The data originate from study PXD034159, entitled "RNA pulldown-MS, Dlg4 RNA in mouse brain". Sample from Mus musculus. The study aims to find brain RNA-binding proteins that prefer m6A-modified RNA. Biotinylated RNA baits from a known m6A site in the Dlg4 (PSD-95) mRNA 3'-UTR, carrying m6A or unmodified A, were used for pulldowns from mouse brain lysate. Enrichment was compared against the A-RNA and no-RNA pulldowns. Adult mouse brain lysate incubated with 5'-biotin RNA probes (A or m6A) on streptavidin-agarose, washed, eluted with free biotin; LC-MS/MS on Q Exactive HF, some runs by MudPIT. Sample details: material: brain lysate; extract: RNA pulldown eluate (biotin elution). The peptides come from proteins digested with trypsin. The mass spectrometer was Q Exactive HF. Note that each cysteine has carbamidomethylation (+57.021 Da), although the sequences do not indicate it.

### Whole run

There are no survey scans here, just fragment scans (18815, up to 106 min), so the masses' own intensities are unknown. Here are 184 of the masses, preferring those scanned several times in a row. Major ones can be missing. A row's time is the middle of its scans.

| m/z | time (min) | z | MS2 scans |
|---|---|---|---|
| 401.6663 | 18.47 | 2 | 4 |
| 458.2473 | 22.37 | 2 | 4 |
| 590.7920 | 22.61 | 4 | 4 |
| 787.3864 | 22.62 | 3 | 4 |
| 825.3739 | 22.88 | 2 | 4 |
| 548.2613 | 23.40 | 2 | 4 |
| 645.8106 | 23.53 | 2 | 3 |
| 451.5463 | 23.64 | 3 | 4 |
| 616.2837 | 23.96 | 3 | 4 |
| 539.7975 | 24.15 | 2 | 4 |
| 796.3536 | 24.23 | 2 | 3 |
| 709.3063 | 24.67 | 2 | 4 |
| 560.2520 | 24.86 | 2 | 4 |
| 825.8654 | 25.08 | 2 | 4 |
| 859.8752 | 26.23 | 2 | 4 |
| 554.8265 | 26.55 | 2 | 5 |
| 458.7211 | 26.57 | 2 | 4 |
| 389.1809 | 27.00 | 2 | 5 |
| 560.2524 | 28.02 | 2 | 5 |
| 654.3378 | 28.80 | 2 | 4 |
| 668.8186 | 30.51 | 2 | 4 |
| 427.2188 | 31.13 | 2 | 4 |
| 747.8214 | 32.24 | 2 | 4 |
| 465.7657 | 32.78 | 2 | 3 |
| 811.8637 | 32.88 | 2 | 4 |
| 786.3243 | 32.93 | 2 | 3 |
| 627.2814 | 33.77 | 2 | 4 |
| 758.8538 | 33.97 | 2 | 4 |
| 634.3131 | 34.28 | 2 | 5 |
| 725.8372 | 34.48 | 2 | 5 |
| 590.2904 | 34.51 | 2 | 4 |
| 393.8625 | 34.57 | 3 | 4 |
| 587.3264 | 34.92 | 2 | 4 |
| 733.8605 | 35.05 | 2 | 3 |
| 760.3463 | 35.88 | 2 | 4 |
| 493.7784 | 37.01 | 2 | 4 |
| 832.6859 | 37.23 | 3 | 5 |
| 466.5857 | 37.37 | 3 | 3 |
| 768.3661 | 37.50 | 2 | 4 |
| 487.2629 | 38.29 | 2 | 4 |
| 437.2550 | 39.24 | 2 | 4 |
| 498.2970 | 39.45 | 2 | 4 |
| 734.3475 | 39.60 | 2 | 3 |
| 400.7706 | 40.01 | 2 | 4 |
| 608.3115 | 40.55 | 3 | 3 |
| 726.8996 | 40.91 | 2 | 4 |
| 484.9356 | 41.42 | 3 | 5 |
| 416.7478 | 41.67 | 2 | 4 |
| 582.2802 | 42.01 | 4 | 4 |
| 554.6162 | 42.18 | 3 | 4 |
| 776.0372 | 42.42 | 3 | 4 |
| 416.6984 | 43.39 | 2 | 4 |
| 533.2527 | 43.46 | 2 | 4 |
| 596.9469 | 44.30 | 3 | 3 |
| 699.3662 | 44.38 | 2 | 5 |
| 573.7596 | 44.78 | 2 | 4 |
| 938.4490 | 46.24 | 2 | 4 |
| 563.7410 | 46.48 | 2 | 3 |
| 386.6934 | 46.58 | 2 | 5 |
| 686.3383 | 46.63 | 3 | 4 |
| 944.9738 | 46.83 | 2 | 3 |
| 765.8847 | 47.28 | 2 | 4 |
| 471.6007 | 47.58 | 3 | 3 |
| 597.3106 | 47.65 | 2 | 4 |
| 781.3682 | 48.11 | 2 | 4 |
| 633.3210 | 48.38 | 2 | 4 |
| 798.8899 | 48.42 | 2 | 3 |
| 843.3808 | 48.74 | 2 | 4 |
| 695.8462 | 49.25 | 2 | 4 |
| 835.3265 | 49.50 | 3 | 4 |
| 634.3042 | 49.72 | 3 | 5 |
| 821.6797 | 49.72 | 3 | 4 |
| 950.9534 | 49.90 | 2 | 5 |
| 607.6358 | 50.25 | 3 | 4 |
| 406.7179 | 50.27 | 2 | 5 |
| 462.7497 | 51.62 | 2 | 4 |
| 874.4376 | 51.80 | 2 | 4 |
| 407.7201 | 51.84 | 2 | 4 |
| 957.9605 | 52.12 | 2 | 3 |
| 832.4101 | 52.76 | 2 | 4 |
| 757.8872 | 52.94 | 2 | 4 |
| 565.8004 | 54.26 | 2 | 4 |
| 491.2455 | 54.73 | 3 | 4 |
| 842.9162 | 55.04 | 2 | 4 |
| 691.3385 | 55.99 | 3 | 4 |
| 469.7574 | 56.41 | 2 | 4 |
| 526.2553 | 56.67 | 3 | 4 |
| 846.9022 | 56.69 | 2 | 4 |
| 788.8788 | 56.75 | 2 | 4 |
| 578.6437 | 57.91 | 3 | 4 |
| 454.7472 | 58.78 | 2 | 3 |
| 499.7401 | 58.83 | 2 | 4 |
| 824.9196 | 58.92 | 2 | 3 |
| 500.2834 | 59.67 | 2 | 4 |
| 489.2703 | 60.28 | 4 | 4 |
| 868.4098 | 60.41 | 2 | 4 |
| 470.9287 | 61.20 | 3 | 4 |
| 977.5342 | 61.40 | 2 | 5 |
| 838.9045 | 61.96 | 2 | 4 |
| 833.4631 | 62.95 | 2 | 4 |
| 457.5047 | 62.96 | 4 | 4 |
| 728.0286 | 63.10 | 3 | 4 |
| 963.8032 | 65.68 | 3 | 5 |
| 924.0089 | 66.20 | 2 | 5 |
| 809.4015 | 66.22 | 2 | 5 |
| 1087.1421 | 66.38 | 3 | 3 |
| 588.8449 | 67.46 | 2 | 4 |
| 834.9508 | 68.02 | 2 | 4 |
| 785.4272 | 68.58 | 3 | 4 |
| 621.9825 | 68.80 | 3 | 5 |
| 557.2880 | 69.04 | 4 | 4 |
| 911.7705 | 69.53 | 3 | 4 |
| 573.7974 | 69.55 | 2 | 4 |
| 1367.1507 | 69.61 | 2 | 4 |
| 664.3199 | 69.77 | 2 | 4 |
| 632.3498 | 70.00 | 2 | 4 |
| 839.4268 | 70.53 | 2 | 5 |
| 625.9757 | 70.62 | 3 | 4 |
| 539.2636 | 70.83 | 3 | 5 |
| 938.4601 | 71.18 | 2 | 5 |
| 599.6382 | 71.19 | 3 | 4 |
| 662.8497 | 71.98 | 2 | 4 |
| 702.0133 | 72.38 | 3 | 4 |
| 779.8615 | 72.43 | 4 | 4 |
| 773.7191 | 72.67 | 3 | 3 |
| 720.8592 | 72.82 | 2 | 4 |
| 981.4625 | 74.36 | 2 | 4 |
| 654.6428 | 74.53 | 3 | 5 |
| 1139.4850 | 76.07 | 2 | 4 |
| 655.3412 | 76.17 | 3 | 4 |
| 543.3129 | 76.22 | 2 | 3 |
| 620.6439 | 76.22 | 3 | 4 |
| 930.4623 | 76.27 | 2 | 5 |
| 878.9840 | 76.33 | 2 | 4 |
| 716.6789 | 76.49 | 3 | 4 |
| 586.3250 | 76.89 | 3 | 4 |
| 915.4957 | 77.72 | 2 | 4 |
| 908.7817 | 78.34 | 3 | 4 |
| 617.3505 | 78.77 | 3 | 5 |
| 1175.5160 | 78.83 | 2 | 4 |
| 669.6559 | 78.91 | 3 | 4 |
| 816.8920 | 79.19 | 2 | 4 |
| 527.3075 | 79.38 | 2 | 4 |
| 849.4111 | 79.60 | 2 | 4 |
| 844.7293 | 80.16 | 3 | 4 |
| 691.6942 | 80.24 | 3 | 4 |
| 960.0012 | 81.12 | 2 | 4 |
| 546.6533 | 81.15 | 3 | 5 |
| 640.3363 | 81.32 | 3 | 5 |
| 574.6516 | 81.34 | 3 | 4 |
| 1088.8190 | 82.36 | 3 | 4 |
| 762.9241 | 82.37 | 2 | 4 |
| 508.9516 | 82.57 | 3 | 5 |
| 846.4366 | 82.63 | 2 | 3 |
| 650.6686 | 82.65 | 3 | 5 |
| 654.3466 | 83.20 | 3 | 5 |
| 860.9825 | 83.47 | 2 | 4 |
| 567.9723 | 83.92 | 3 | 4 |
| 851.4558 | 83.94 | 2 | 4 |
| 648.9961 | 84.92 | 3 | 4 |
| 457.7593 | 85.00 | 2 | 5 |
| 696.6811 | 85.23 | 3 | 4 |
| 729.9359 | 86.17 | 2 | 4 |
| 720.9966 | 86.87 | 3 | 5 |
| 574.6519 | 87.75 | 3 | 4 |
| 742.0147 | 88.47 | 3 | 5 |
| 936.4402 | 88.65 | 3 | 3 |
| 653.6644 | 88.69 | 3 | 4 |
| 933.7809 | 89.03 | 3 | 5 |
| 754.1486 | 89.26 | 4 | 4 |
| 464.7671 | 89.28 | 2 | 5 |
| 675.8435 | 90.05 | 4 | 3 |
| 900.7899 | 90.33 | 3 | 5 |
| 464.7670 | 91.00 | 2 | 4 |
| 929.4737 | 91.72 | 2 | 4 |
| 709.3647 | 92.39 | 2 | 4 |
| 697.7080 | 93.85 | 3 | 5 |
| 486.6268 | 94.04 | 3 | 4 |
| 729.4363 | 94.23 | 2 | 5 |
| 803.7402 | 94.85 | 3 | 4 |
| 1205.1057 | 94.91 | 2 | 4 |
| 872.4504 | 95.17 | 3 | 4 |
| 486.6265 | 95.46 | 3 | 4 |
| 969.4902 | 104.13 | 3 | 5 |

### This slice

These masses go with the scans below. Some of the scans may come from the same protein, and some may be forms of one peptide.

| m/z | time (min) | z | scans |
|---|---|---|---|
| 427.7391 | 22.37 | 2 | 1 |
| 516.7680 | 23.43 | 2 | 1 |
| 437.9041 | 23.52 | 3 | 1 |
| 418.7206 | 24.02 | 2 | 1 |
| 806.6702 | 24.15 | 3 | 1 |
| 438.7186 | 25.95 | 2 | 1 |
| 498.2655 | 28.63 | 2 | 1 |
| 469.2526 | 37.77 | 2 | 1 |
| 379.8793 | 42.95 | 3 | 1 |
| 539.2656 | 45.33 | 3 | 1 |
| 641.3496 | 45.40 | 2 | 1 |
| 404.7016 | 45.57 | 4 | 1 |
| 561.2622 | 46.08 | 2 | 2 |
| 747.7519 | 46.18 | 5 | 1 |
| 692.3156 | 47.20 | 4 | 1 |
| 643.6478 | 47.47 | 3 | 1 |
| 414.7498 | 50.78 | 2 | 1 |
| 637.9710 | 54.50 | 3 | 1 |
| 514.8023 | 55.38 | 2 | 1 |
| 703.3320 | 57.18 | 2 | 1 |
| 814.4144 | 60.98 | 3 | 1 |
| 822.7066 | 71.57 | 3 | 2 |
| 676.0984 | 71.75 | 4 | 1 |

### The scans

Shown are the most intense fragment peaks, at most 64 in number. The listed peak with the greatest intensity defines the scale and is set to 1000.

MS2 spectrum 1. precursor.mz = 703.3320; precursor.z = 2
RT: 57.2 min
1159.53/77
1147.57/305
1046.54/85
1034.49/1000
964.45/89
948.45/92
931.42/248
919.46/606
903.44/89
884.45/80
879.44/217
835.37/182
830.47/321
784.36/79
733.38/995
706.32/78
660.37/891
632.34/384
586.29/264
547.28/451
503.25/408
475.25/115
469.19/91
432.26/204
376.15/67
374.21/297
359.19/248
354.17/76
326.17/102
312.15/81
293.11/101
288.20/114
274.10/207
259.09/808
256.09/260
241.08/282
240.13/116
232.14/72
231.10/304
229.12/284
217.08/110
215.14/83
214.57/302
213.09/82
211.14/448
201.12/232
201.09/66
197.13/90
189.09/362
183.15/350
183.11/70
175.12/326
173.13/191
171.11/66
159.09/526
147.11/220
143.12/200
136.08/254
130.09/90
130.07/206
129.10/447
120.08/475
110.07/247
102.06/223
Labelled peaks:
- y8, 1034.49
- y6, 733.38
- b2, 259.09
- y7, 919.46
- immonium W, 159.09
- y5, 632.34
- y1, 175.12
- y9, 1147.57
- a2, 231.10
- b2-H2O, 241.08
- a1, 102.06
- y2, 288.20
- b4-H2O, 469.19
- b3-H2O, 354.17
Top candidate: EEIDWTTNELR
Posterior probability: 0.99
Could also be: none
From: Syntaxin-6 (Stx6, Q9JKK1)

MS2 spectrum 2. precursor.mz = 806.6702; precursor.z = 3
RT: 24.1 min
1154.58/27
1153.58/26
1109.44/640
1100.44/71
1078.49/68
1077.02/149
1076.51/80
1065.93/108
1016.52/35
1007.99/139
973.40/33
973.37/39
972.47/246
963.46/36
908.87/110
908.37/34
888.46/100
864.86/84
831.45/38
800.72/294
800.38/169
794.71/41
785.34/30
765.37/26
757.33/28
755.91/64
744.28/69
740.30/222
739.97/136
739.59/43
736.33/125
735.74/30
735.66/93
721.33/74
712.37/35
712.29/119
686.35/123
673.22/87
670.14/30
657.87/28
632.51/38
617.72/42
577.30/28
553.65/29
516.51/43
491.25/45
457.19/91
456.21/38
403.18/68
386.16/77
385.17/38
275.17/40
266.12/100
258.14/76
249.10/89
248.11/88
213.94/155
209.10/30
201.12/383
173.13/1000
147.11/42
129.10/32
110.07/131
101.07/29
Labelled peaks:
- a2, 173.13
- y19²⁺, 1109.44
- b2, 201.12
- y19³⁺+i, 740.30
- y19³⁺, 739.97
- immonium H, 110.07
- y18²⁺, 1065.93
- y14²⁺, 864.86
- y2-NH3, 258.14
- y6, 721.33
- y19-H2O²⁺, 1100.44
- y9, 1078.49
- y4, 491.25
- y1, 147.11
- y2, 275.17
- b5-H2O, 456.21
- y8, 963.46
- y15²⁺, 908.37
- y1-H2O, 129.10
- immonium Q, 101.07
Top candidate: TVSGEESHCESHDLETESEQK
Posterior probability: 0.99
Could also be: none
From: Ankyrin-2 (Ank2, Q8C8R3)

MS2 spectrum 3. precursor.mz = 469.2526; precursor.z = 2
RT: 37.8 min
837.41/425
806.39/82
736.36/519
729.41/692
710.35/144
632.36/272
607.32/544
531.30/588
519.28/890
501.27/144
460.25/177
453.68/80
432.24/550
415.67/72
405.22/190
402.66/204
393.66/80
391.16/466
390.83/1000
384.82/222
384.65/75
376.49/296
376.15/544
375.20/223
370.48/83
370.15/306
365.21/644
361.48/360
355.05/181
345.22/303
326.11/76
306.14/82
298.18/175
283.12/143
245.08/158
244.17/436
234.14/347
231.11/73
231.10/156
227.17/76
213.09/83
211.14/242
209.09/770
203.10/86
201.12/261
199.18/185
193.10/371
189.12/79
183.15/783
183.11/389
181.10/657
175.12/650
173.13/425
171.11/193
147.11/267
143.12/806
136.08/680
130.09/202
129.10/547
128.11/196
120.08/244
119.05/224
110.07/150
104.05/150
Labelled peaks:
- y5, 519.28
- b2, 209.09
- y7, 729.41
- a2, 181.10
- y7²⁺, 365.21
- y4, 432.24
- y1-H2O, 129.10
- y2, 234.14
- y6, 632.36
- y1, 147.11
- y1-NH3, 130.09
- y8-NH3²⁺, 405.22
- precursor-H2O²⁺, 460.25
- int. PIS, 298.18
- y5-H2O, 501.27
- b3, 306.14
Top candidate: (-17.03)-QPPISPTSK
Posterior probability: 0.99
Could also be: none
From: Ankyrin-2 (Ank2, Q8C8R3)
Likely interfering peptide: VTEFDAVR, charge 2, m/z 468.74; its peaks: y1 175.12, b2 201.12, y3 345.22, y5 607.32, y6 736.36, y7 837.41

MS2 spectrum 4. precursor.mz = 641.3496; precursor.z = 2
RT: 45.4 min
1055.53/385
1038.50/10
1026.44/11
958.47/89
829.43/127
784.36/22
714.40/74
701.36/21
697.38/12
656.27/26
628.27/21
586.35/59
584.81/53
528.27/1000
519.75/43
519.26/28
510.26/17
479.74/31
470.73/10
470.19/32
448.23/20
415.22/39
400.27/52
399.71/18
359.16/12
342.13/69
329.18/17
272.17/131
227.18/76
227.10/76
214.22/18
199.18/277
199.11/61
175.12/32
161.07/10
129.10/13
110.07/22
Labelled peaks:
- y8²⁺, 528.27
- y8, 1055.53
- a2, 199.18
- y2, 272.17
- y6, 829.43
- y7, 958.47
- b2, 227.18
- int. PE, 227.10
- y5, 714.40
- int. PED, 342.13
- int. PE-CO, 199.11
- y4, 586.35
- y9²⁺, 584.81
- y3, 400.27
- y8-NH3²⁺, 519.75
- y6²⁺, 415.22
- int. PEDQ, 470.19
- y1, 175.12
- y7²⁺, 479.74
- y8-H2O²⁺, 519.26
- int. PEDQW, 656.27
- int. PEDQWK, 784.36
- y5-NH3, 697.38
- y7-H2O²⁺, 470.73
- y8-NH3, 1038.50
Top candidate: LLPEDQWKPR
Posterior probability: 0.99
Could also be: none
From: a variant or close relative of DIS3-like exonuclease 2 (Dis3l2, Q8CI75)

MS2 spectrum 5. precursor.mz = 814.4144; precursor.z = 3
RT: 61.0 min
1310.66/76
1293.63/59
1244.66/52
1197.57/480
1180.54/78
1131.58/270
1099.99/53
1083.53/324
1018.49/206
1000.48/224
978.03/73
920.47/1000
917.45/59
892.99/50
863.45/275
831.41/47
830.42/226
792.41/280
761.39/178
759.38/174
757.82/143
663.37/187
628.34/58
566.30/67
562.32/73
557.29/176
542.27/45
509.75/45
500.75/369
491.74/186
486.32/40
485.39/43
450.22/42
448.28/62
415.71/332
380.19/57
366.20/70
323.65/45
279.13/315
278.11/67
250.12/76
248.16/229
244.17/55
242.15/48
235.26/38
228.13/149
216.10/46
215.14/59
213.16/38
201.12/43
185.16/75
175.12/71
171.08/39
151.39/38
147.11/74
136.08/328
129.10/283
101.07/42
Labelled peaks:
- y9, 920.47
- y11, 1197.57
- b9-H2O²⁺, 500.75
- b7²⁺, 415.71
- immonium Y, 136.08
- y10, 1083.53
- y1-H2O, 129.10
- y7, 792.41
- y8, 863.45
- b10, 1131.58
- y2, 248.16
- b7, 830.42
- b9-H2O, 1000.48
- b9, 1018.49
- y6, 663.37
- b13²⁺, 761.39
- b10-H2O²⁺, 557.29
- b6, 759.38
- int. LN, 228.13
- y11-NH3, 1180.54
- int. NY-CO, 250.12
- y12, 1310.66
- y1, 147.11
- y5, 562.32
- b10²⁺, 566.30
- int. NY, 278.11
- y4, 448.28
- y12-NH3, 1293.63
- int. TL, 215.14
- b8, 917.45
- b6²⁺, 380.19
- b11, 1244.66
- int. QI, 242.15
- int. TN, 216.10
- b9²⁺, 509.75
- y10²⁺, 542.27
- b5²⁺, 323.65
- int. TV, 201.12
- immonium Q, 101.07
- b8-H2O²⁺, 450.22
Top candidate: KNQM(+15.99)QIASTLLNYGAETNTVTK
Posterior probability: 0.99
Could also be: none
From: Ankyrin-2 (Ank2, Q8C8R3)

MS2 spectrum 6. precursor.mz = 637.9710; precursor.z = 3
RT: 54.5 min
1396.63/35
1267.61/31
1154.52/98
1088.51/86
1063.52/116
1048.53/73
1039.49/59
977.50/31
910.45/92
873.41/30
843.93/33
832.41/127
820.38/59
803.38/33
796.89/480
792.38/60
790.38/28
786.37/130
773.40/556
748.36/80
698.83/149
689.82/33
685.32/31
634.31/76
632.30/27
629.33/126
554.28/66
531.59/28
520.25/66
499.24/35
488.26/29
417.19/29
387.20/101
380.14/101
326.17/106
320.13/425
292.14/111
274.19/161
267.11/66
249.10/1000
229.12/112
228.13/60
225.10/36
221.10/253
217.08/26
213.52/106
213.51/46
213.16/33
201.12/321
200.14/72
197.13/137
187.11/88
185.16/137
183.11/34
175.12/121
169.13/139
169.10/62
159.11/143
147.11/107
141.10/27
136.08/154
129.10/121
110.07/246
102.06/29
Labelled peaks:
- b2, 249.10
- y6, 773.40
- y13²⁺, 796.89
- b3, 320.13
- int. VE-CO, 201.12
- a2, 221.10
- immonium H, 110.07
- y2, 274.19
- y11²⁺, 698.83
- int. PV-CO, 169.13
- int. PV, 197.13
- y14²⁺, 832.41
- y1, 175.12
- int. VE, 229.12
- a3, 292.14
- int. PVE, 326.17
- y6²⁺, 387.20
- y9, 1154.52
- y7, 910.45
- y12²⁺, 748.36
- y10²⁺, 634.31
- int. PVEID, 554.28
- int. EH, 267.11
- y8²⁺, 520.25
- int. AP, 169.10
- y8, 1039.49
- y11-H2O²⁺, 689.82
- y10, 1267.61
- b8, 873.41
- immonium E, 102.06
- b4, 417.19
- y13³⁺, 531.59
- int. AP-CO, 141.10
Top candidate: (-17.03)-QHAPVEIDEHPCIEVR
Posterior probability: 0.99
Could also be: none
From: Ankyrin-2 (Ank2, Q8C8R3)

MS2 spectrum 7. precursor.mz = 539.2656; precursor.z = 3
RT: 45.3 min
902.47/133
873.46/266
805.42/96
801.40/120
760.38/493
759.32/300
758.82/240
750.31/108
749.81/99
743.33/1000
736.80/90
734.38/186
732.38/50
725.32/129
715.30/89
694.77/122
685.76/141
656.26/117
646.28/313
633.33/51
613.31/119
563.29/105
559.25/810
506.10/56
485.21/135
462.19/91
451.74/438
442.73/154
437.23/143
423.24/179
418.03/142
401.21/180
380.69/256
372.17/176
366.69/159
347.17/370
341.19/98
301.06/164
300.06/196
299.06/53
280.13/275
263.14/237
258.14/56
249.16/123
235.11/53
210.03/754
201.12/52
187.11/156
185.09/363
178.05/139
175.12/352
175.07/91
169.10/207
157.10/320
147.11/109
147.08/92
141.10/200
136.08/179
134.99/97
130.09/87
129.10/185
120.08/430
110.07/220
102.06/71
Labelled peaks:
- y7, 743.33
- y5, 559.25
- b6, 760.38
- immonium F, 120.08
- y3, 347.17
- int. PS, 185.09
- y1, 175.12
- int. PS-CO, 157.10
- y6, 646.28
- y5²⁺, 280.13
- b7, 873.46
- b6²⁺, 380.69
- immonium H, 110.07
- y7²⁺, 372.17
- b7²⁺, 437.23
- int. FHEA, 485.21
- y7-H2O, 725.32
- b5, 613.31
- y4, 462.19
- immonium E, 102.06
- a6, 732.38
Top candidate: KFHEAFIPSPDGDR
Posterior probability: 0.99
Could also be: none
From: DIS3-like exonuclease 2 (Dis3l2, Q8CI75)

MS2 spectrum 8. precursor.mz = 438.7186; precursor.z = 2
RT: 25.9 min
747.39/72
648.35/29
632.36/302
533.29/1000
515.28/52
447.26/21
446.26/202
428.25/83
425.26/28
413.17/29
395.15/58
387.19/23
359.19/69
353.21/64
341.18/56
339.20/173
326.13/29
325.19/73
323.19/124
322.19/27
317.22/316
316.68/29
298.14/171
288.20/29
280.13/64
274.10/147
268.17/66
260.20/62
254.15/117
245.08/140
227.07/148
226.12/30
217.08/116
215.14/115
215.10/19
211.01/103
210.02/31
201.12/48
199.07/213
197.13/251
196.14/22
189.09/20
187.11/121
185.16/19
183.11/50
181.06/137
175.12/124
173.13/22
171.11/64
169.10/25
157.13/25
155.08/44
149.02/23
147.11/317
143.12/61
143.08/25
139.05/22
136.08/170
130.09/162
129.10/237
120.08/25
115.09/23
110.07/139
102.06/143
Labelled peaks:
- y5, 533.29
- y1, 147.11
- y3, 317.22
- y6, 632.36
- y1-H2O, 129.10
- y4, 446.26
- y1-NH3, 130.09
- b2-H2O, 227.07
- int. SEG, 274.10
- a1, 102.06
- b2, 245.08
- int. VS, 187.11
- a2, 217.08
- y4-H2O, 428.25
- y7, 747.39
- int. GL, 171.11
- y2, 260.20
- int. GL-CO, 143.12
- y5-H2O, 515.28
- b4-H2O, 413.17
- b3-H2O, 326.13
- y6²⁺, 316.68
- int. VS-H2O, 169.10
- int. SEGL, 387.19
- int. DV, 215.10
Top candidate: EDVSEGLK
Posterior probability: 0.99
Could also be: none
From: DIS3-like exonuclease 2 (Dis3l2, Q8CI75)

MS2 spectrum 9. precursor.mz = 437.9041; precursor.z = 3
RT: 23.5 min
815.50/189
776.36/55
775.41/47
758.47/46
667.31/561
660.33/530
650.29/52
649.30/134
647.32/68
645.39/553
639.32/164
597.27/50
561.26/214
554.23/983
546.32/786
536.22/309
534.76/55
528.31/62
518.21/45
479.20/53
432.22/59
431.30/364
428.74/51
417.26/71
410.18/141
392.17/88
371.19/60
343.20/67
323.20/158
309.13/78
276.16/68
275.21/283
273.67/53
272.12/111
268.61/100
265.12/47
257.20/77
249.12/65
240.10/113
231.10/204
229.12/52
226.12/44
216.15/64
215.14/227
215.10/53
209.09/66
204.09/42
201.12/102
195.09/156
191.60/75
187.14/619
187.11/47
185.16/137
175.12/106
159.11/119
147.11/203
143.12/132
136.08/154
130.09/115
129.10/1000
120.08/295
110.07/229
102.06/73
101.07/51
Labelled peaks:
- y1-H2O, 129.10
- b6, 554.23
- y5, 546.32
- b7, 667.31
- y6, 645.39
- y4, 431.30
- b6-H2O, 536.22
- y2, 275.21
- immonium H, 110.07
- y1, 147.11
- y8, 815.50
- a7, 639.32
- y6²⁺, 323.20
- b2, 195.09
- b4, 410.18
- b7-H2O, 649.30
- y1-NH3, 130.09
- b5-H2O²⁺, 240.10
- int. VDG, 272.12
- b6-H2O²⁺, 268.61
- b4-H2O, 392.17
- b3, 309.13
- y2-H2O, 257.20
- y4²⁺, 216.15
- y5-H2O, 528.31
- int. VDGV, 371.19
- y5²⁺, 273.67
- b5-H2O, 479.20
- int. VD, 215.10
- b7-NH3, 650.29
- int. VD-CO, 187.11
- y7, 758.47
Top candidate: HGNTSGLVDGVKK
Posterior probability: 0.99
Could also be: none
From: DIS3-like exonuclease 2 (Dis3l2, Q8CI75)

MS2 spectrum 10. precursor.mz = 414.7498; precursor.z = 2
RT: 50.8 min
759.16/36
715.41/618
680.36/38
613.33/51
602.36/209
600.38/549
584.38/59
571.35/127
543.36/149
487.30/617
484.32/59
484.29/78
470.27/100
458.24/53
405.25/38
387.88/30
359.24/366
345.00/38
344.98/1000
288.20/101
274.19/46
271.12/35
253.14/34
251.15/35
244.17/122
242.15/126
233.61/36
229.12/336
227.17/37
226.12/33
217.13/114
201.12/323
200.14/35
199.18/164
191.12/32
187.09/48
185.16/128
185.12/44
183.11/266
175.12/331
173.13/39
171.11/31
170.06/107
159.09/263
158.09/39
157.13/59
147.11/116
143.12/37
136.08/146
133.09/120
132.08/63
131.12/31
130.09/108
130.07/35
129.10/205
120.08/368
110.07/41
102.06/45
Labelled peaks:
- y6, 715.41
- y4, 487.30
- y5, 600.38
- y3, 359.24
- b2, 229.12
- y1, 175.12
- a2, 201.12
- y2, 288.20
- y4-NH3, 470.27
- y1-NH3, 158.09
Top candidate: LDIQALR
Posterior probability: 0.99
Could also be: none
From: Unconventional myosin-If (Myo1f, P70248)

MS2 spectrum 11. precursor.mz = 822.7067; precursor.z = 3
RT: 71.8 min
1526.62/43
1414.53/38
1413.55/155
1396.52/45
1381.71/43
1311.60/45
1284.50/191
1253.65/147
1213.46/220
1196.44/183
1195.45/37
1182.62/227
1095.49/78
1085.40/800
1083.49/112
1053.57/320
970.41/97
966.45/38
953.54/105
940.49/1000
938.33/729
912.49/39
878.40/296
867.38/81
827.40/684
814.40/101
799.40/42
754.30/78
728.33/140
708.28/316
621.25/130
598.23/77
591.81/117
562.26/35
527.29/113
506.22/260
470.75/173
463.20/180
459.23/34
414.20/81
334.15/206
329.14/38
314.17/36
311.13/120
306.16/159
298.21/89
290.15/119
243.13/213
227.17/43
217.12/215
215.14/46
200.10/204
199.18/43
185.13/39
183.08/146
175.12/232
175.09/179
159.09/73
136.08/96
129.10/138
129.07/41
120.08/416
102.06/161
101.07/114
Labelled peaks:
- b9, 940.49
- y9, 1085.40
- y8, 938.33
- b8, 827.40
- immonium F, 120.08
- b10, 1053.57
- y6, 708.28
- y4, 506.22
- y1, 175.12
- b11, 1182.62
- y10, 1213.46
- int. IE, 243.13
- int. AQ, 200.10
- y11, 1284.50
- y10-NH3, 1196.44
- b9²⁺, 470.75
- immonium E, 102.06
- y12, 1413.55
- b12, 1253.65
- b7, 728.33
- y5, 621.25
- int. EAQ-H2O, 311.13
- y2, 290.15
- b11²⁺, 591.81
- immonium Q, 101.07
- b10²⁺, 527.29
- b8²⁺, 414.20
- y10-H2O²⁺, 598.23
- immonium W, 159.09
- int. IE-CO, 215.14
- y12-NH3, 1396.52
- int. II, 227.17
- y13, 1526.62
- int. II-CO, 199.18
- b13, 1381.71
- a8, 799.40
- a9, 912.49
- int. EAQ, 329.14
- y10-H2O, 1195.45
- int. IEA, 314.17
- b4, 459.23
Top candidate: KGWSGPDVIIEAQFDDSDSEDR
Posterior probability: 0.99
Could also be: none
From: DIS3-like exonuclease 2 (Dis3l2, Q8CI75)

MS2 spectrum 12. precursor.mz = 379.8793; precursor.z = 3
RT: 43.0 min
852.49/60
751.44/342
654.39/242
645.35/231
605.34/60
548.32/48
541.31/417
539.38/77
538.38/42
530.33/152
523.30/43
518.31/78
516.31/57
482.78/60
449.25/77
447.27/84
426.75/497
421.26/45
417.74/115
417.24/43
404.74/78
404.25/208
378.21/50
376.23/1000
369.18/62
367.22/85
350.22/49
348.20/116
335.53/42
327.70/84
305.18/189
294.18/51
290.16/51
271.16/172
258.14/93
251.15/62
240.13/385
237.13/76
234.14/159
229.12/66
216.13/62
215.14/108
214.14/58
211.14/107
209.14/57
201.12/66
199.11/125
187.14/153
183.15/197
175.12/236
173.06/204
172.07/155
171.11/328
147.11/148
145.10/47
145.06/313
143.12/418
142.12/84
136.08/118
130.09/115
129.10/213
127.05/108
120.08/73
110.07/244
Labelled peaks:
- y7²⁺, 376.23
- y8²⁺, 426.75
- int. GI-CO, 143.12
- y5, 541.31
- y7, 751.44
- int. GI, 171.11
- a2, 145.06
- immonium H, 110.07
- y6, 654.39
- y1-H2O, 129.10
- y4, 404.25
- b2, 173.06
- int. PL-CO, 183.15
- y3, 305.18
- y5²⁺, 271.16
- y2, 234.14
- int. IT-CO, 187.14
- y1, 147.11
- int. TP, 199.11
- int. PLH, 348.20
- y8-H2O²⁺, 417.74
- y1-NH3, 130.09
- int. IT, 215.14
- int. PL, 211.14
- a3, 258.14
- y7-H2O²⁺, 367.22
- int. PLHV, 447.27
- y6²⁺, 327.70
- int. PLHVA, 518.31
- int. TPLH, 449.25
- int. HV, 237.13
- y2-H2O, 216.13
- int. LH, 251.15
- b4-H2O, 369.18
- y8, 852.49
- int. PLHVAS, 605.34
- int. HV-CO, 209.14
- int. LHV, 350.22
- int. LHVA, 421.26
- y5-H2O, 523.30
Top candidate: N(+0.98)GITPLHVASK
Posterior probability: 0.98
Could also be: none
From: Ankyrin-2 (Ank2, Q8C8R3)

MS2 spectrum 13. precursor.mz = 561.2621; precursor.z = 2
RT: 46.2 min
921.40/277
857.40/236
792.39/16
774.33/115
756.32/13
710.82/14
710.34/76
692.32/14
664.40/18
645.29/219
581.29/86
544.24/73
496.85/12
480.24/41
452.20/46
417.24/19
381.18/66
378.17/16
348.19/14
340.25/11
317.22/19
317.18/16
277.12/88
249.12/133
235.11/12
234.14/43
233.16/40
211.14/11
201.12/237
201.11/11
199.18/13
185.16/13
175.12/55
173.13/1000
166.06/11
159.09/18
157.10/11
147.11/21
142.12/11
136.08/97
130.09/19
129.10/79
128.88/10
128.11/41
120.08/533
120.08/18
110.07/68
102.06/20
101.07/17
Labelled peaks:
- a2, 173.13
- immonium F, 120.08
- y7, 921.40
- b2, 201.12
- y7-CH4SO, 857.40
- y5, 645.29
- int. FE-CO, 249.12
- y6, 774.33
- immonium Y, 136.08
- int. FE, 277.12
- y5-CH4SO, 581.29
- y1-H2O, 129.10
- y6-CH4SO, 710.34
- y4, 544.24
- y3, 381.18
- y7-H2O²⁺, 452.20
- y2, 234.14
- y4-CH4SO, 480.24
- y1, 147.11
- immonium E, 102.06
- y1-NH3, 130.09
- y3-CH4SO, 317.18
- int. FET, 378.17
- b3, 348.19
- y6-H2O, 756.32
Top candidate: SIFETYM(+15.99)SK
Posterior probability: 0.99
Could also be: none
From: DIS3-like exonuclease 2 (Dis3l2, Q8CI75)

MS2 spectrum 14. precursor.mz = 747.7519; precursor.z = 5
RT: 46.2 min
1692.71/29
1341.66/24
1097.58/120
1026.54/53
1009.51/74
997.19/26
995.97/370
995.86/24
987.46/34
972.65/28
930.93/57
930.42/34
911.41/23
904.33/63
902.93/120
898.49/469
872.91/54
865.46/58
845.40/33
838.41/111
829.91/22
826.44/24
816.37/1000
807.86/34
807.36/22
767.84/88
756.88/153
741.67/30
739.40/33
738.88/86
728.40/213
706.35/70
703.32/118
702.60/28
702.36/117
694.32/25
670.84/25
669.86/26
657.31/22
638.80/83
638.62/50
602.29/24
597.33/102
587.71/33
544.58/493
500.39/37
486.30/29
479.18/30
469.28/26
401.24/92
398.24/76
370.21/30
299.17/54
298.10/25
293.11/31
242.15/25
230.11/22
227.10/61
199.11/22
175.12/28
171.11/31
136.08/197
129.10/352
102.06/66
Labelled peaks:
- y14²⁺, 816.37
- y14³⁺, 544.58
- b18²⁺, 995.97
- y6, 728.40
- immonium Y, 136.08
- b14²⁺, 756.88
- b16²⁺, 902.93
- y12²⁺, 703.32
- b15²⁺, 838.41
- y13²⁺, 767.84
- y11²⁺, 638.80
- b13²⁺, 706.35
- immonium E, 102.06
- int. PE, 227.10
- y7, 865.46
- y16²⁺+i, 930.93
- y15²⁺, 872.91
- y16²⁺, 930.42
- y14-NH3²⁺, 807.86
- int. YE, 293.11
- b2, 171.11
- y19³⁺, 741.67
- int. YEAD, 479.18
- int. LQQ, 370.21
- y1, 175.12
- b12²⁺, 670.84
- y12-H2O²⁺, 694.32
- int. LQ, 242.15
- b16³⁺, 602.29
- y14-H2O²⁺, 807.36
- int. PE-CO, 199.11
Top candidate: AVKPESNDKEIEATYEADIPEEGCGHHPLQQSR
Posterior probability: 0.90
Could also be: none
From: DIS3-like exonuclease 2 (Dis3l2, Q8CI75)

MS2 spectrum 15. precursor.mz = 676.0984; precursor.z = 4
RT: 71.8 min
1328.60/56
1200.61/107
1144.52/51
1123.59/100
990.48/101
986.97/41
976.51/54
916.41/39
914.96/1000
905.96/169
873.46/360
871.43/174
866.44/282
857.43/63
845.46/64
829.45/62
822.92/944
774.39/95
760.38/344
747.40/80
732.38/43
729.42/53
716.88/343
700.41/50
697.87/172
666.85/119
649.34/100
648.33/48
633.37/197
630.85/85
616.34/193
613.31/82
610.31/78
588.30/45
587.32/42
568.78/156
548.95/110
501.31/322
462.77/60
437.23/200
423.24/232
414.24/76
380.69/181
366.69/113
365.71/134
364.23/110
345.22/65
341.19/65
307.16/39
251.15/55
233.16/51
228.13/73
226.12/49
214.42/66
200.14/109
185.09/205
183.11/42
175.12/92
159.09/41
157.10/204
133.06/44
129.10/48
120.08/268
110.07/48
Relative to scan 7, this peptide measures about 1085.59 Da heavier. Recurring here: that scan's b5, b6, b6²⁺, b7, b7²⁺ and y1. Shifted by that mass, divided by the ion's charge: scan 7's y5²⁺ to 822.92 (y15²⁺ here), y7²⁺ to 914.96 (y17²⁺ here).
Labelled peaks:
- y17²⁺, 914.96
- y15²⁺, 822.92
- b7, 873.46
- b6, 760.38
- y13²⁺, 716.88
- y5, 501.31
- y16²⁺, 866.44
- immonium F, 120.08
- int. PS, 185.09
- int. GV, 157.10
- b7²⁺, 437.23
- y6, 616.34
- b6²⁺, 380.69
- y17-H2O²⁺, 905.96
- y15³⁺, 548.95
- y14²⁺, 774.39
- y1, 175.12
- y11²⁺, 630.85
- b5, 613.31
- y17³⁺, 610.31
- y3, 345.22
- a7, 845.46
- y16-H2O²⁺, 857.43
- y7, 729.42
- immonium H, 110.07
- int. GV-CO, 129.10
- a6, 732.38
- b17²⁺, 986.97
- b5²⁺, 307.16
Top candidate: KFHEAFIPSPDGDRDIFIDGVVAR
Posterior probability: 0.99
Could also be: none
From: DIS3-like exonuclease 2 (Dis3l2, Q8CI75)

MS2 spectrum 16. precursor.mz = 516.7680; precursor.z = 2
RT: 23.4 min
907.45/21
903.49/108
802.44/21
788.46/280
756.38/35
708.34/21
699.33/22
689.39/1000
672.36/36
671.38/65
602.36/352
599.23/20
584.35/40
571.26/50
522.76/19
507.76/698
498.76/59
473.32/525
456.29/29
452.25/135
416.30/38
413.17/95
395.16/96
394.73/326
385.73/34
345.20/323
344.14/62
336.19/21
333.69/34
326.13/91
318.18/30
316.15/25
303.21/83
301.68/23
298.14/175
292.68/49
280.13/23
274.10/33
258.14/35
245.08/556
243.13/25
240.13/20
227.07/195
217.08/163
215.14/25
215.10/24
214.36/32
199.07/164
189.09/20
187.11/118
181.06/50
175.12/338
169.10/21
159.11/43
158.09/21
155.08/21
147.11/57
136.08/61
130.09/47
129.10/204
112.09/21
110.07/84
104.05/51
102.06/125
Compared with scan 8, this peptide measures about 156.10 Da heavier. The peaks in common include that scan's b2. Shifted by that mass: scan 8's y1 to 303.21 (y2 here), y2 to 416.30 (y3 here), y3 to 473.32 (y4 here), y4 to 602.36 (y5 here), y5 to 689.39 (y6 here).
Labelled peaks:
- y6, 689.39
- precursor-H2O²⁺, 507.76
- b2, 245.08
- y4, 473.32
- y5, 602.36
- y1, 175.12
- y7²⁺, 394.73
- y6²⁺, 345.20
- y7, 788.46
- b2-H2O, 227.07
- a2, 217.08
- y8²⁺, 452.25
- a1, 102.06
- int. VS, 187.11
- y8, 903.49
- b4-H2O, 413.17
- b3-H2O, 326.13
- y2, 303.21
- y6-H2O, 671.38
- b3, 344.14
- y5-H2O²⁺, 292.68
- int. VS-CO, 159.11
- y5-H2O, 584.35
- y3, 416.30
- y6-NH3, 672.36
- y7-H2O²⁺, 385.73
- int. SEG, 274.10
- y4-NH3, 456.29
- a3, 316.15
- int. DV, 215.10
- y5²⁺, 301.68
- immonium R-NH3, 112.09
- int. VS-H2O, 169.10
- y1-NH3, 158.09
- y6-H2O²⁺, 336.19
- b6-H2O, 599.23
Top candidate: EDVSEGLKR
Posterior probability: 0.99
Could also be: none
From: DIS3-like exonuclease 2 (Dis3l2, Q8CI75)

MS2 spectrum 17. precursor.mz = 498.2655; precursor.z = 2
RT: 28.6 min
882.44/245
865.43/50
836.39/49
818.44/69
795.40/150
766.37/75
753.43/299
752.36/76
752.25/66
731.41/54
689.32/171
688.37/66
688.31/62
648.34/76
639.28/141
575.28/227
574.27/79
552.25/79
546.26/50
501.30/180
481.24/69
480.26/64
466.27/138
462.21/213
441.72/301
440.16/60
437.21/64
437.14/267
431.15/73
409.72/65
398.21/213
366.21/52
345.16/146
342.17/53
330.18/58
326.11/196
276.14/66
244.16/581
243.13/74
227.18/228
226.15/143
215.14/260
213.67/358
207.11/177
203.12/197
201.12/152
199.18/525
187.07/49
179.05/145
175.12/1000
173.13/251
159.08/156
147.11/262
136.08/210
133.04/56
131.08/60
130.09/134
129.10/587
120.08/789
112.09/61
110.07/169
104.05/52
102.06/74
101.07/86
Labelled peaks:
- immonium F, 120.08
- y1-H2O, 129.10
- y2, 244.16
- y7²⁺, 441.72
- y1, 147.11
- a2, 173.13
- y7, 882.44
- y6²⁺, 398.21
- y4, 501.30
- b2, 201.12
- y6, 795.40
- y2-H2O, 226.15
- precursor-CH4SO²⁺, 466.27
- y1-NH3, 130.09
- int. FM(+15.99)KE, 552.25
- y5, 648.34
- b6, 752.36
- immonium E, 102.06
- y7-CH4SO, 818.44
- b6-CH4SO, 688.37
- y7-CH4SO²⁺, 409.72
- b3-H2O, 330.18
- y6-CH4SO, 731.41
- immonium M, 104.05
- y6-CH4SO²⁺, 366.21
Top candidate: LSFM(+15.99)KEPK
Posterior probability: 0.99
Could also be: none
From: Ankyrin-2 (Ank2, Q8C8R3)

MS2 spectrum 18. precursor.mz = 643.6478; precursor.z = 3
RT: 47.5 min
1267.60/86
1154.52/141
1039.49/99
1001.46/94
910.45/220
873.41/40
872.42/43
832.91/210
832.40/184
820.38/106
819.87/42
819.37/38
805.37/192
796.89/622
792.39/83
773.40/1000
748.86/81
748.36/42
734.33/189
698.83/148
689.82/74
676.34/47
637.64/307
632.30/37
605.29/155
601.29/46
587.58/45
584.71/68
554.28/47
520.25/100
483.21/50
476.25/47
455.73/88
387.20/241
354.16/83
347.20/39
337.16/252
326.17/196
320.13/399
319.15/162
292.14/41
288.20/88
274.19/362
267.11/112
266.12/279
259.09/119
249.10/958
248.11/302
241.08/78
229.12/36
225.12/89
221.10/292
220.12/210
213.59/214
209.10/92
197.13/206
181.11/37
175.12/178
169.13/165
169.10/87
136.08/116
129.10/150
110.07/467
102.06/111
Relative to scan 6, the neutral mass is about 17.03 Da heavier. Shared peaks include that scan's y8, y8²⁺, y9, y10, y11²⁺, y12²⁺, y13²⁺ and y14²⁺. Shifted by that mass: that scan's b2 to 266.12, b3 to 337.16.
Labelled peaks:
- y6, 773.40
- b2-NH3, 249.10
- y13²⁺, 796.89
- immonium H, 110.07
- b3-NH3, 320.13
- y2, 274.19
- precursor-H2O³⁺, 637.64
- b2-H2O, 248.11
- b2, 266.12
- b3, 337.16
- y6²⁺, 387.20
- y7, 910.45
- y14²⁺+i, 832.91
- int. PV, 197.13
- int. PVE, 326.17
- y14²⁺, 832.40
- y1, 175.12
- int. PV-CO, 169.13
- b3-H2O, 319.15
- y11²⁺, 698.83
- y9, 1154.52
- int. EH, 267.11
- immonium E, 102.06
- y8²⁺, 520.25
- y8, 1039.49
- b9-H2O, 1001.46
- int. HA, 209.10
- y7²⁺, 455.73
- int. AP, 169.10
- y10, 1267.60
- y11-H2O²⁺, 689.82
- y5, 676.34
- int. PVEID, 554.28
- b8-H2O, 872.42
- b14-NH3²⁺, 819.87
- y12²⁺, 748.36
- b8-NH3, 873.41
- b14-H2O²⁺, 819.37
- int. HA-CO, 181.11
- int. VE, 229.12
Top candidate: QHAPVEIDEHPCIEVR
Posterior probability: 0.99
Could also be: none
From: Ankyrin-2 (Ank2, Q8C8R3)

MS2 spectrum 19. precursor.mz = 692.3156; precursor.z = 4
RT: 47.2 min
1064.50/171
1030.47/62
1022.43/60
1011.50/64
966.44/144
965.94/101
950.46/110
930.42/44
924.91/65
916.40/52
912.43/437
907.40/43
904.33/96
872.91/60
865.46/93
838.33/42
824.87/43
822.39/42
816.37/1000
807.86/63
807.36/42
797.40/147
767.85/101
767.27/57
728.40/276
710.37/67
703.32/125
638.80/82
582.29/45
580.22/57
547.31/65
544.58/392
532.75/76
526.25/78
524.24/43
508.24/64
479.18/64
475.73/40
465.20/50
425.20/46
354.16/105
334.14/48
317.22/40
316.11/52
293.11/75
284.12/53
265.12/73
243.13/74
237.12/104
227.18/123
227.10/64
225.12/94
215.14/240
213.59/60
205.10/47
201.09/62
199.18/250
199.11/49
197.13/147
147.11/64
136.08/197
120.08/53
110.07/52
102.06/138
Relative to scan 14, the neutral mass is about 968.49 Da lighter. The peaks in common include scan 14's y7, y11²⁺, y12²⁺, y13²⁺, y14²⁺, y14³⁺, y15²⁺ and y16²⁺.
Labelled peaks:
- y14²⁺, 816.37
- y14³⁺, 544.58
- y6, 728.40
- a2, 215.14
- immonium Y, 136.08
- y17²⁺+i, 966.44
- a1, 102.06
- y12²⁺, 703.32
- b3-H2O, 354.16
- int. TY-CO, 237.12
- y17²⁺, 965.94
- y13²⁺, 767.85
- b2-H2O, 225.12
- y7, 865.46
- y11²⁺, 638.80
- b5-H2O, 526.25
- int. YE, 293.11
- b2, 243.13
- int. TY, 265.12
- int. PE, 227.10
- int. YEAD, 479.18
- y14-NH3²⁺, 807.86
- y18²⁺, 1030.47
- int. EA, 201.09
- b9, 1022.43
- y15²⁺, 872.91
- immonium H, 110.07
- int. EAD, 316.11
- int. EATY, 465.20
- int. PE-CO, 199.11
- b4-H2O, 425.20
- y16²⁺, 930.42
- b8, 907.40
- y14-H2O²⁺, 807.36
Top candidate: EIEATYEADIPEEGCGHHPLQQSR
Posterior probability: 0.90
Could also be: none
From: DIS3-like exonuclease 2 (Dis3l2, Q8CI75)
Likely interfering peptide: LLEAHEEQNVDSYTEAVK, charge 3, m/z 692.34; its peaks: y1 147.11, b2 227.18, y3 317.22, y5 547.31, y6 710.37, y7 797.40, b7 822.39, y8 912.43, b8 950.46, y9 1011.50, b9 1064.50

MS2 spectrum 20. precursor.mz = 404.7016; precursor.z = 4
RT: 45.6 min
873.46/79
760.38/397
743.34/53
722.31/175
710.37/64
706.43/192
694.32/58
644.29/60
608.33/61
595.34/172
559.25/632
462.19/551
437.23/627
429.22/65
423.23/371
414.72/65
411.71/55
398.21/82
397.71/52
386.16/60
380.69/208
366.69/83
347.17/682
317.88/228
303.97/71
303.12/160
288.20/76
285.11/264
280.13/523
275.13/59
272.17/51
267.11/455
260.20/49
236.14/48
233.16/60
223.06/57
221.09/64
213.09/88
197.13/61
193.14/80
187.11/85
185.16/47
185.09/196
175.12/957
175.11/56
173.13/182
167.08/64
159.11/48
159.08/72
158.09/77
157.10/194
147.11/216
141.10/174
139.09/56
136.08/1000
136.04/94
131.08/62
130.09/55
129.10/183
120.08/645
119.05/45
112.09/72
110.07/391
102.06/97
Same neutral mass as scan 7, in a different charge state and at about the same time. The peaks in common include scan 7's b6²⁺, b7, b7²⁺, y1, y3, y4, y5 and y5²⁺.
Labelled peaks:
- y1, 175.12
- y3, 347.17
- immonium F, 120.08
- y5, 559.25
- b7²⁺, 437.23
- y4, 462.19
- y5²⁺, 280.13
- int. HE, 267.11
- b6, 760.38
- immonium H, 110.07
- b6²⁺, 380.69
- int. PS, 185.09
- int. PS-CO, 157.10
- immonium E, 102.06
- int. PD, 213.09
- b7, 873.46
- y1-NH3, 158.09
- immonium R-NH3, 112.09
- int. PS-H2O, 167.08
Top candidate: KFHEAFIPSPDGDR
Posterior probability: 0.90
Could also be: none
From: DIS3-like exonuclease 2 (Dis3l2, Q8CI75)

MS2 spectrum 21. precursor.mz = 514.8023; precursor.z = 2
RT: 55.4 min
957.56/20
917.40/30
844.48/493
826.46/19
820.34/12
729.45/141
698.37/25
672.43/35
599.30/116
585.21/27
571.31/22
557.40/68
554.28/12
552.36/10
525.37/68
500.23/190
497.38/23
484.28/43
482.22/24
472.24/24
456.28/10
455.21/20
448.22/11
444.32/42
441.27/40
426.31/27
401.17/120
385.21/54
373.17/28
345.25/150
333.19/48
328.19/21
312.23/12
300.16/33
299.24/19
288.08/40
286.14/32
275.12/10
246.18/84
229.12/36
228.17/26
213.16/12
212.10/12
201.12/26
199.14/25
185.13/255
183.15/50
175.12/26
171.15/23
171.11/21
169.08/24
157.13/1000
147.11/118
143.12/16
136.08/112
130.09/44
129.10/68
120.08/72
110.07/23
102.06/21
Labelled peaks:
- a2, 157.13
- y8, 844.48
- b2, 185.13
- y3, 345.25
- y7, 729.45
- int. LN(+0.98)GD, 401.17
- y1, 147.11
- y2, 246.18
- y1-H2O, 129.10
- y5, 557.40
- int. GDLV, 385.21
- y1-NH3, 130.09
- y4, 444.32
- int. N(+0.98)GD, 288.08
- int. LN(+0.98), 229.12
- y6, 672.43
- b3, 300.16
- int. LN(+0.98)G, 286.14
- y4-H2O, 426.31
- int. LN(+0.98)-CO, 201.12
- y2-H2O, 228.17
- int. VV, 199.14
- int. VV-CO, 171.15
- int. DLV, 328.19
- y9, 957.56
- y8-H2O, 826.46
- int. LV, 213.16
- int. LVV, 312.23
Top candidate: ALN(+0.98)GDLVVVK
Posterior probability: 0.99
Could also be: none
From: DIS3-like exonuclease 2 (Dis3l2, Q8CI75)

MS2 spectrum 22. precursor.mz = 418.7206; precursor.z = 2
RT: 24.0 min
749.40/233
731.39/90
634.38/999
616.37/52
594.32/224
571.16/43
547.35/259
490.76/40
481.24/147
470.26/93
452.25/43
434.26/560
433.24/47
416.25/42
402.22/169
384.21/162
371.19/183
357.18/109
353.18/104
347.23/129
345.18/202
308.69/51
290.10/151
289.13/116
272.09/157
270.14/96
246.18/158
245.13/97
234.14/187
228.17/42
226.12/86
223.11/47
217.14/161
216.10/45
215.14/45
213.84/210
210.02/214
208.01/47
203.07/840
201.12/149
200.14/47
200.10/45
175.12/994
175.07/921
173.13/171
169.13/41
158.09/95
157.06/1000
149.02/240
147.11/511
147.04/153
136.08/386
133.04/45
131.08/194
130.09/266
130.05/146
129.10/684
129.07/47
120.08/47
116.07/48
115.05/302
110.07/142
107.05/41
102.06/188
Labelled peaks:
- y6, 634.38
- a2, 175.07
- b2, 203.07
- y1-H2O, 129.10
- y4, 434.26
- y1, 147.11
- y1-NH3, 130.09
- y5, 547.35
- y7, 749.40
- y2, 246.18
- b3-H2O, 272.09
- b3, 290.10
- y3, 347.23
- y7-H2O, 731.39
- y6-H2O, 616.37
- y6-H2O²⁺, 308.69
- y2-H2O, 228.17
- y4-H2O, 416.25
Top candidate: SDSLSTVK
Posterior probability: 0.99
Could also be: none
From: Ankyrin-2 (Ank2, Q8C8R3)

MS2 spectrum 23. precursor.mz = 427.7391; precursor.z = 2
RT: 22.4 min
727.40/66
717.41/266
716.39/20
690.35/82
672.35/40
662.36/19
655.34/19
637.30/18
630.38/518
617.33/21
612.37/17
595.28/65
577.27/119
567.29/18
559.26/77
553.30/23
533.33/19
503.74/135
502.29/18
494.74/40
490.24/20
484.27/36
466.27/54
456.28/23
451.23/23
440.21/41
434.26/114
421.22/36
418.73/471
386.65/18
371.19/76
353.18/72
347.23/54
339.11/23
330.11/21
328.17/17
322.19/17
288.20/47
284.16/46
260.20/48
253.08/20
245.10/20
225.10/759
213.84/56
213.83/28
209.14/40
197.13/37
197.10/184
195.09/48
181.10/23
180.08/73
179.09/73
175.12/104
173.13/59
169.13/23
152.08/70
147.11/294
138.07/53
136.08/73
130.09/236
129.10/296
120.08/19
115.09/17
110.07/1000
Labelled peaks:
- immonium H, 110.07
- b2, 225.10
- y6, 630.38
- precursor-H2O²⁺, 418.73
- y1-H2O, 129.10
- y1, 147.11
- y7, 717.41
- y1-NH3, 130.09
- a2, 197.10
- b6-H2O, 577.27
- y4, 434.26
- b7-H2O, 690.35
- int. SPVS, 371.19
- b6, 595.28
- y3, 347.23
- y2, 260.20
- int. SPV, 284.16
- int. PV, 197.13
- b4, 421.22
- int. PVSSL, 484.27
- int. PV-CO, 169.13
- b5-H2O, 490.24
- y5, 533.33
- a6, 567.29
- y6-H2O, 612.37
Top candidate: HSPVSSLK
Posterior probability: 0.99
Could also be: none
From: Ankyrin-2 (Ank2, Q8C8R3)

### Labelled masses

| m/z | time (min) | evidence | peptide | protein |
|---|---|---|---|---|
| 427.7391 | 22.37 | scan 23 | HSPVSSLK | Ank2 |
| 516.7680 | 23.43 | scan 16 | EDVSEGLKR | Dis3l2 |
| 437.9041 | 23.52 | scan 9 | HGNTSGLVDGVKK | Dis3l2 |
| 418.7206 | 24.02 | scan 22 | SDSLSTVK | Ank2 |
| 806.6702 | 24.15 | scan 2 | TVSGEESHCESHDLETESEQK | Ank2 |
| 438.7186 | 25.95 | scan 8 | EDVSEGLK | Dis3l2 |
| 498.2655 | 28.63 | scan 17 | LSFM(+15.99)KEPK | Ank2 |
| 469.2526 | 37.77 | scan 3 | (-17.03)-QPPISPTSK | Ank2 |
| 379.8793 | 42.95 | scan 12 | N(+0.98)GITPLHVASK | Ank2 |
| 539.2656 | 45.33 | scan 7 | KFHEAFIPSPDGDR | Dis3l2 |
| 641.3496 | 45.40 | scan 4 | LLPEDQWKPR | a variant or close relative of Dis3l2 |
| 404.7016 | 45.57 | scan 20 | KFHEAFIPSPDGDR | Dis3l2 |
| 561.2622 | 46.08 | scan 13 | SIFETYM(+15.99)SK | Dis3l2 |
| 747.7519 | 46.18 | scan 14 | AVKPESNDKEIEATYEADIPEEGCGHHPLQQSR | Dis3l2 |
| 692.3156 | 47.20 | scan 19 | EIEATYEADIPEEGCGHHPLQQSR | Dis3l2 |
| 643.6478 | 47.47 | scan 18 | QHAPVEIDEHPCIEVR | Ank2 |
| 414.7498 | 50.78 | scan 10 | LDIQALR | Myo1f |
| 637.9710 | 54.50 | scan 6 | (-17.03)-QHAPVEIDEHPCIEVR | Ank2 |
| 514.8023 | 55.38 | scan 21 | ALN(+0.98)GDLVVVK | Dis3l2 |
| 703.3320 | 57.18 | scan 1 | EEIDWTTNELR | Stx6 |
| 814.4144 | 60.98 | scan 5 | KNQM(+15.99)QIASTLLNYGAETNTVTK | Ank2 |
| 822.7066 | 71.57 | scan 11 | KGWSGPDVIIEAQFDDSDSEDR | Dis3l2 |
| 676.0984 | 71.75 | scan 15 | KFHEAFIPSPDGDRDIFIDGVVAR | Dis3l2 |

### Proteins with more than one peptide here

- Scans 2, 3, 5, 6, 12, 17, 18, 22 and 23: 8 peptides of Ankyrin-2 (Ank2, Q8C8R3). These scans cover residues 265-275, 639-660, 1395-1402, 1571-1586, 1850-1857, 1932-1940, 2937-2957 and 3188-3195 of its 3898 residues.
- Scans 4, 7, 8, 9, 11, 13, 14, 15, 16, 19, 20 and 21: 11 peptides of DIS3-like exonuclease 2 (Dis3l2, Q8CI75) or of its close relatives.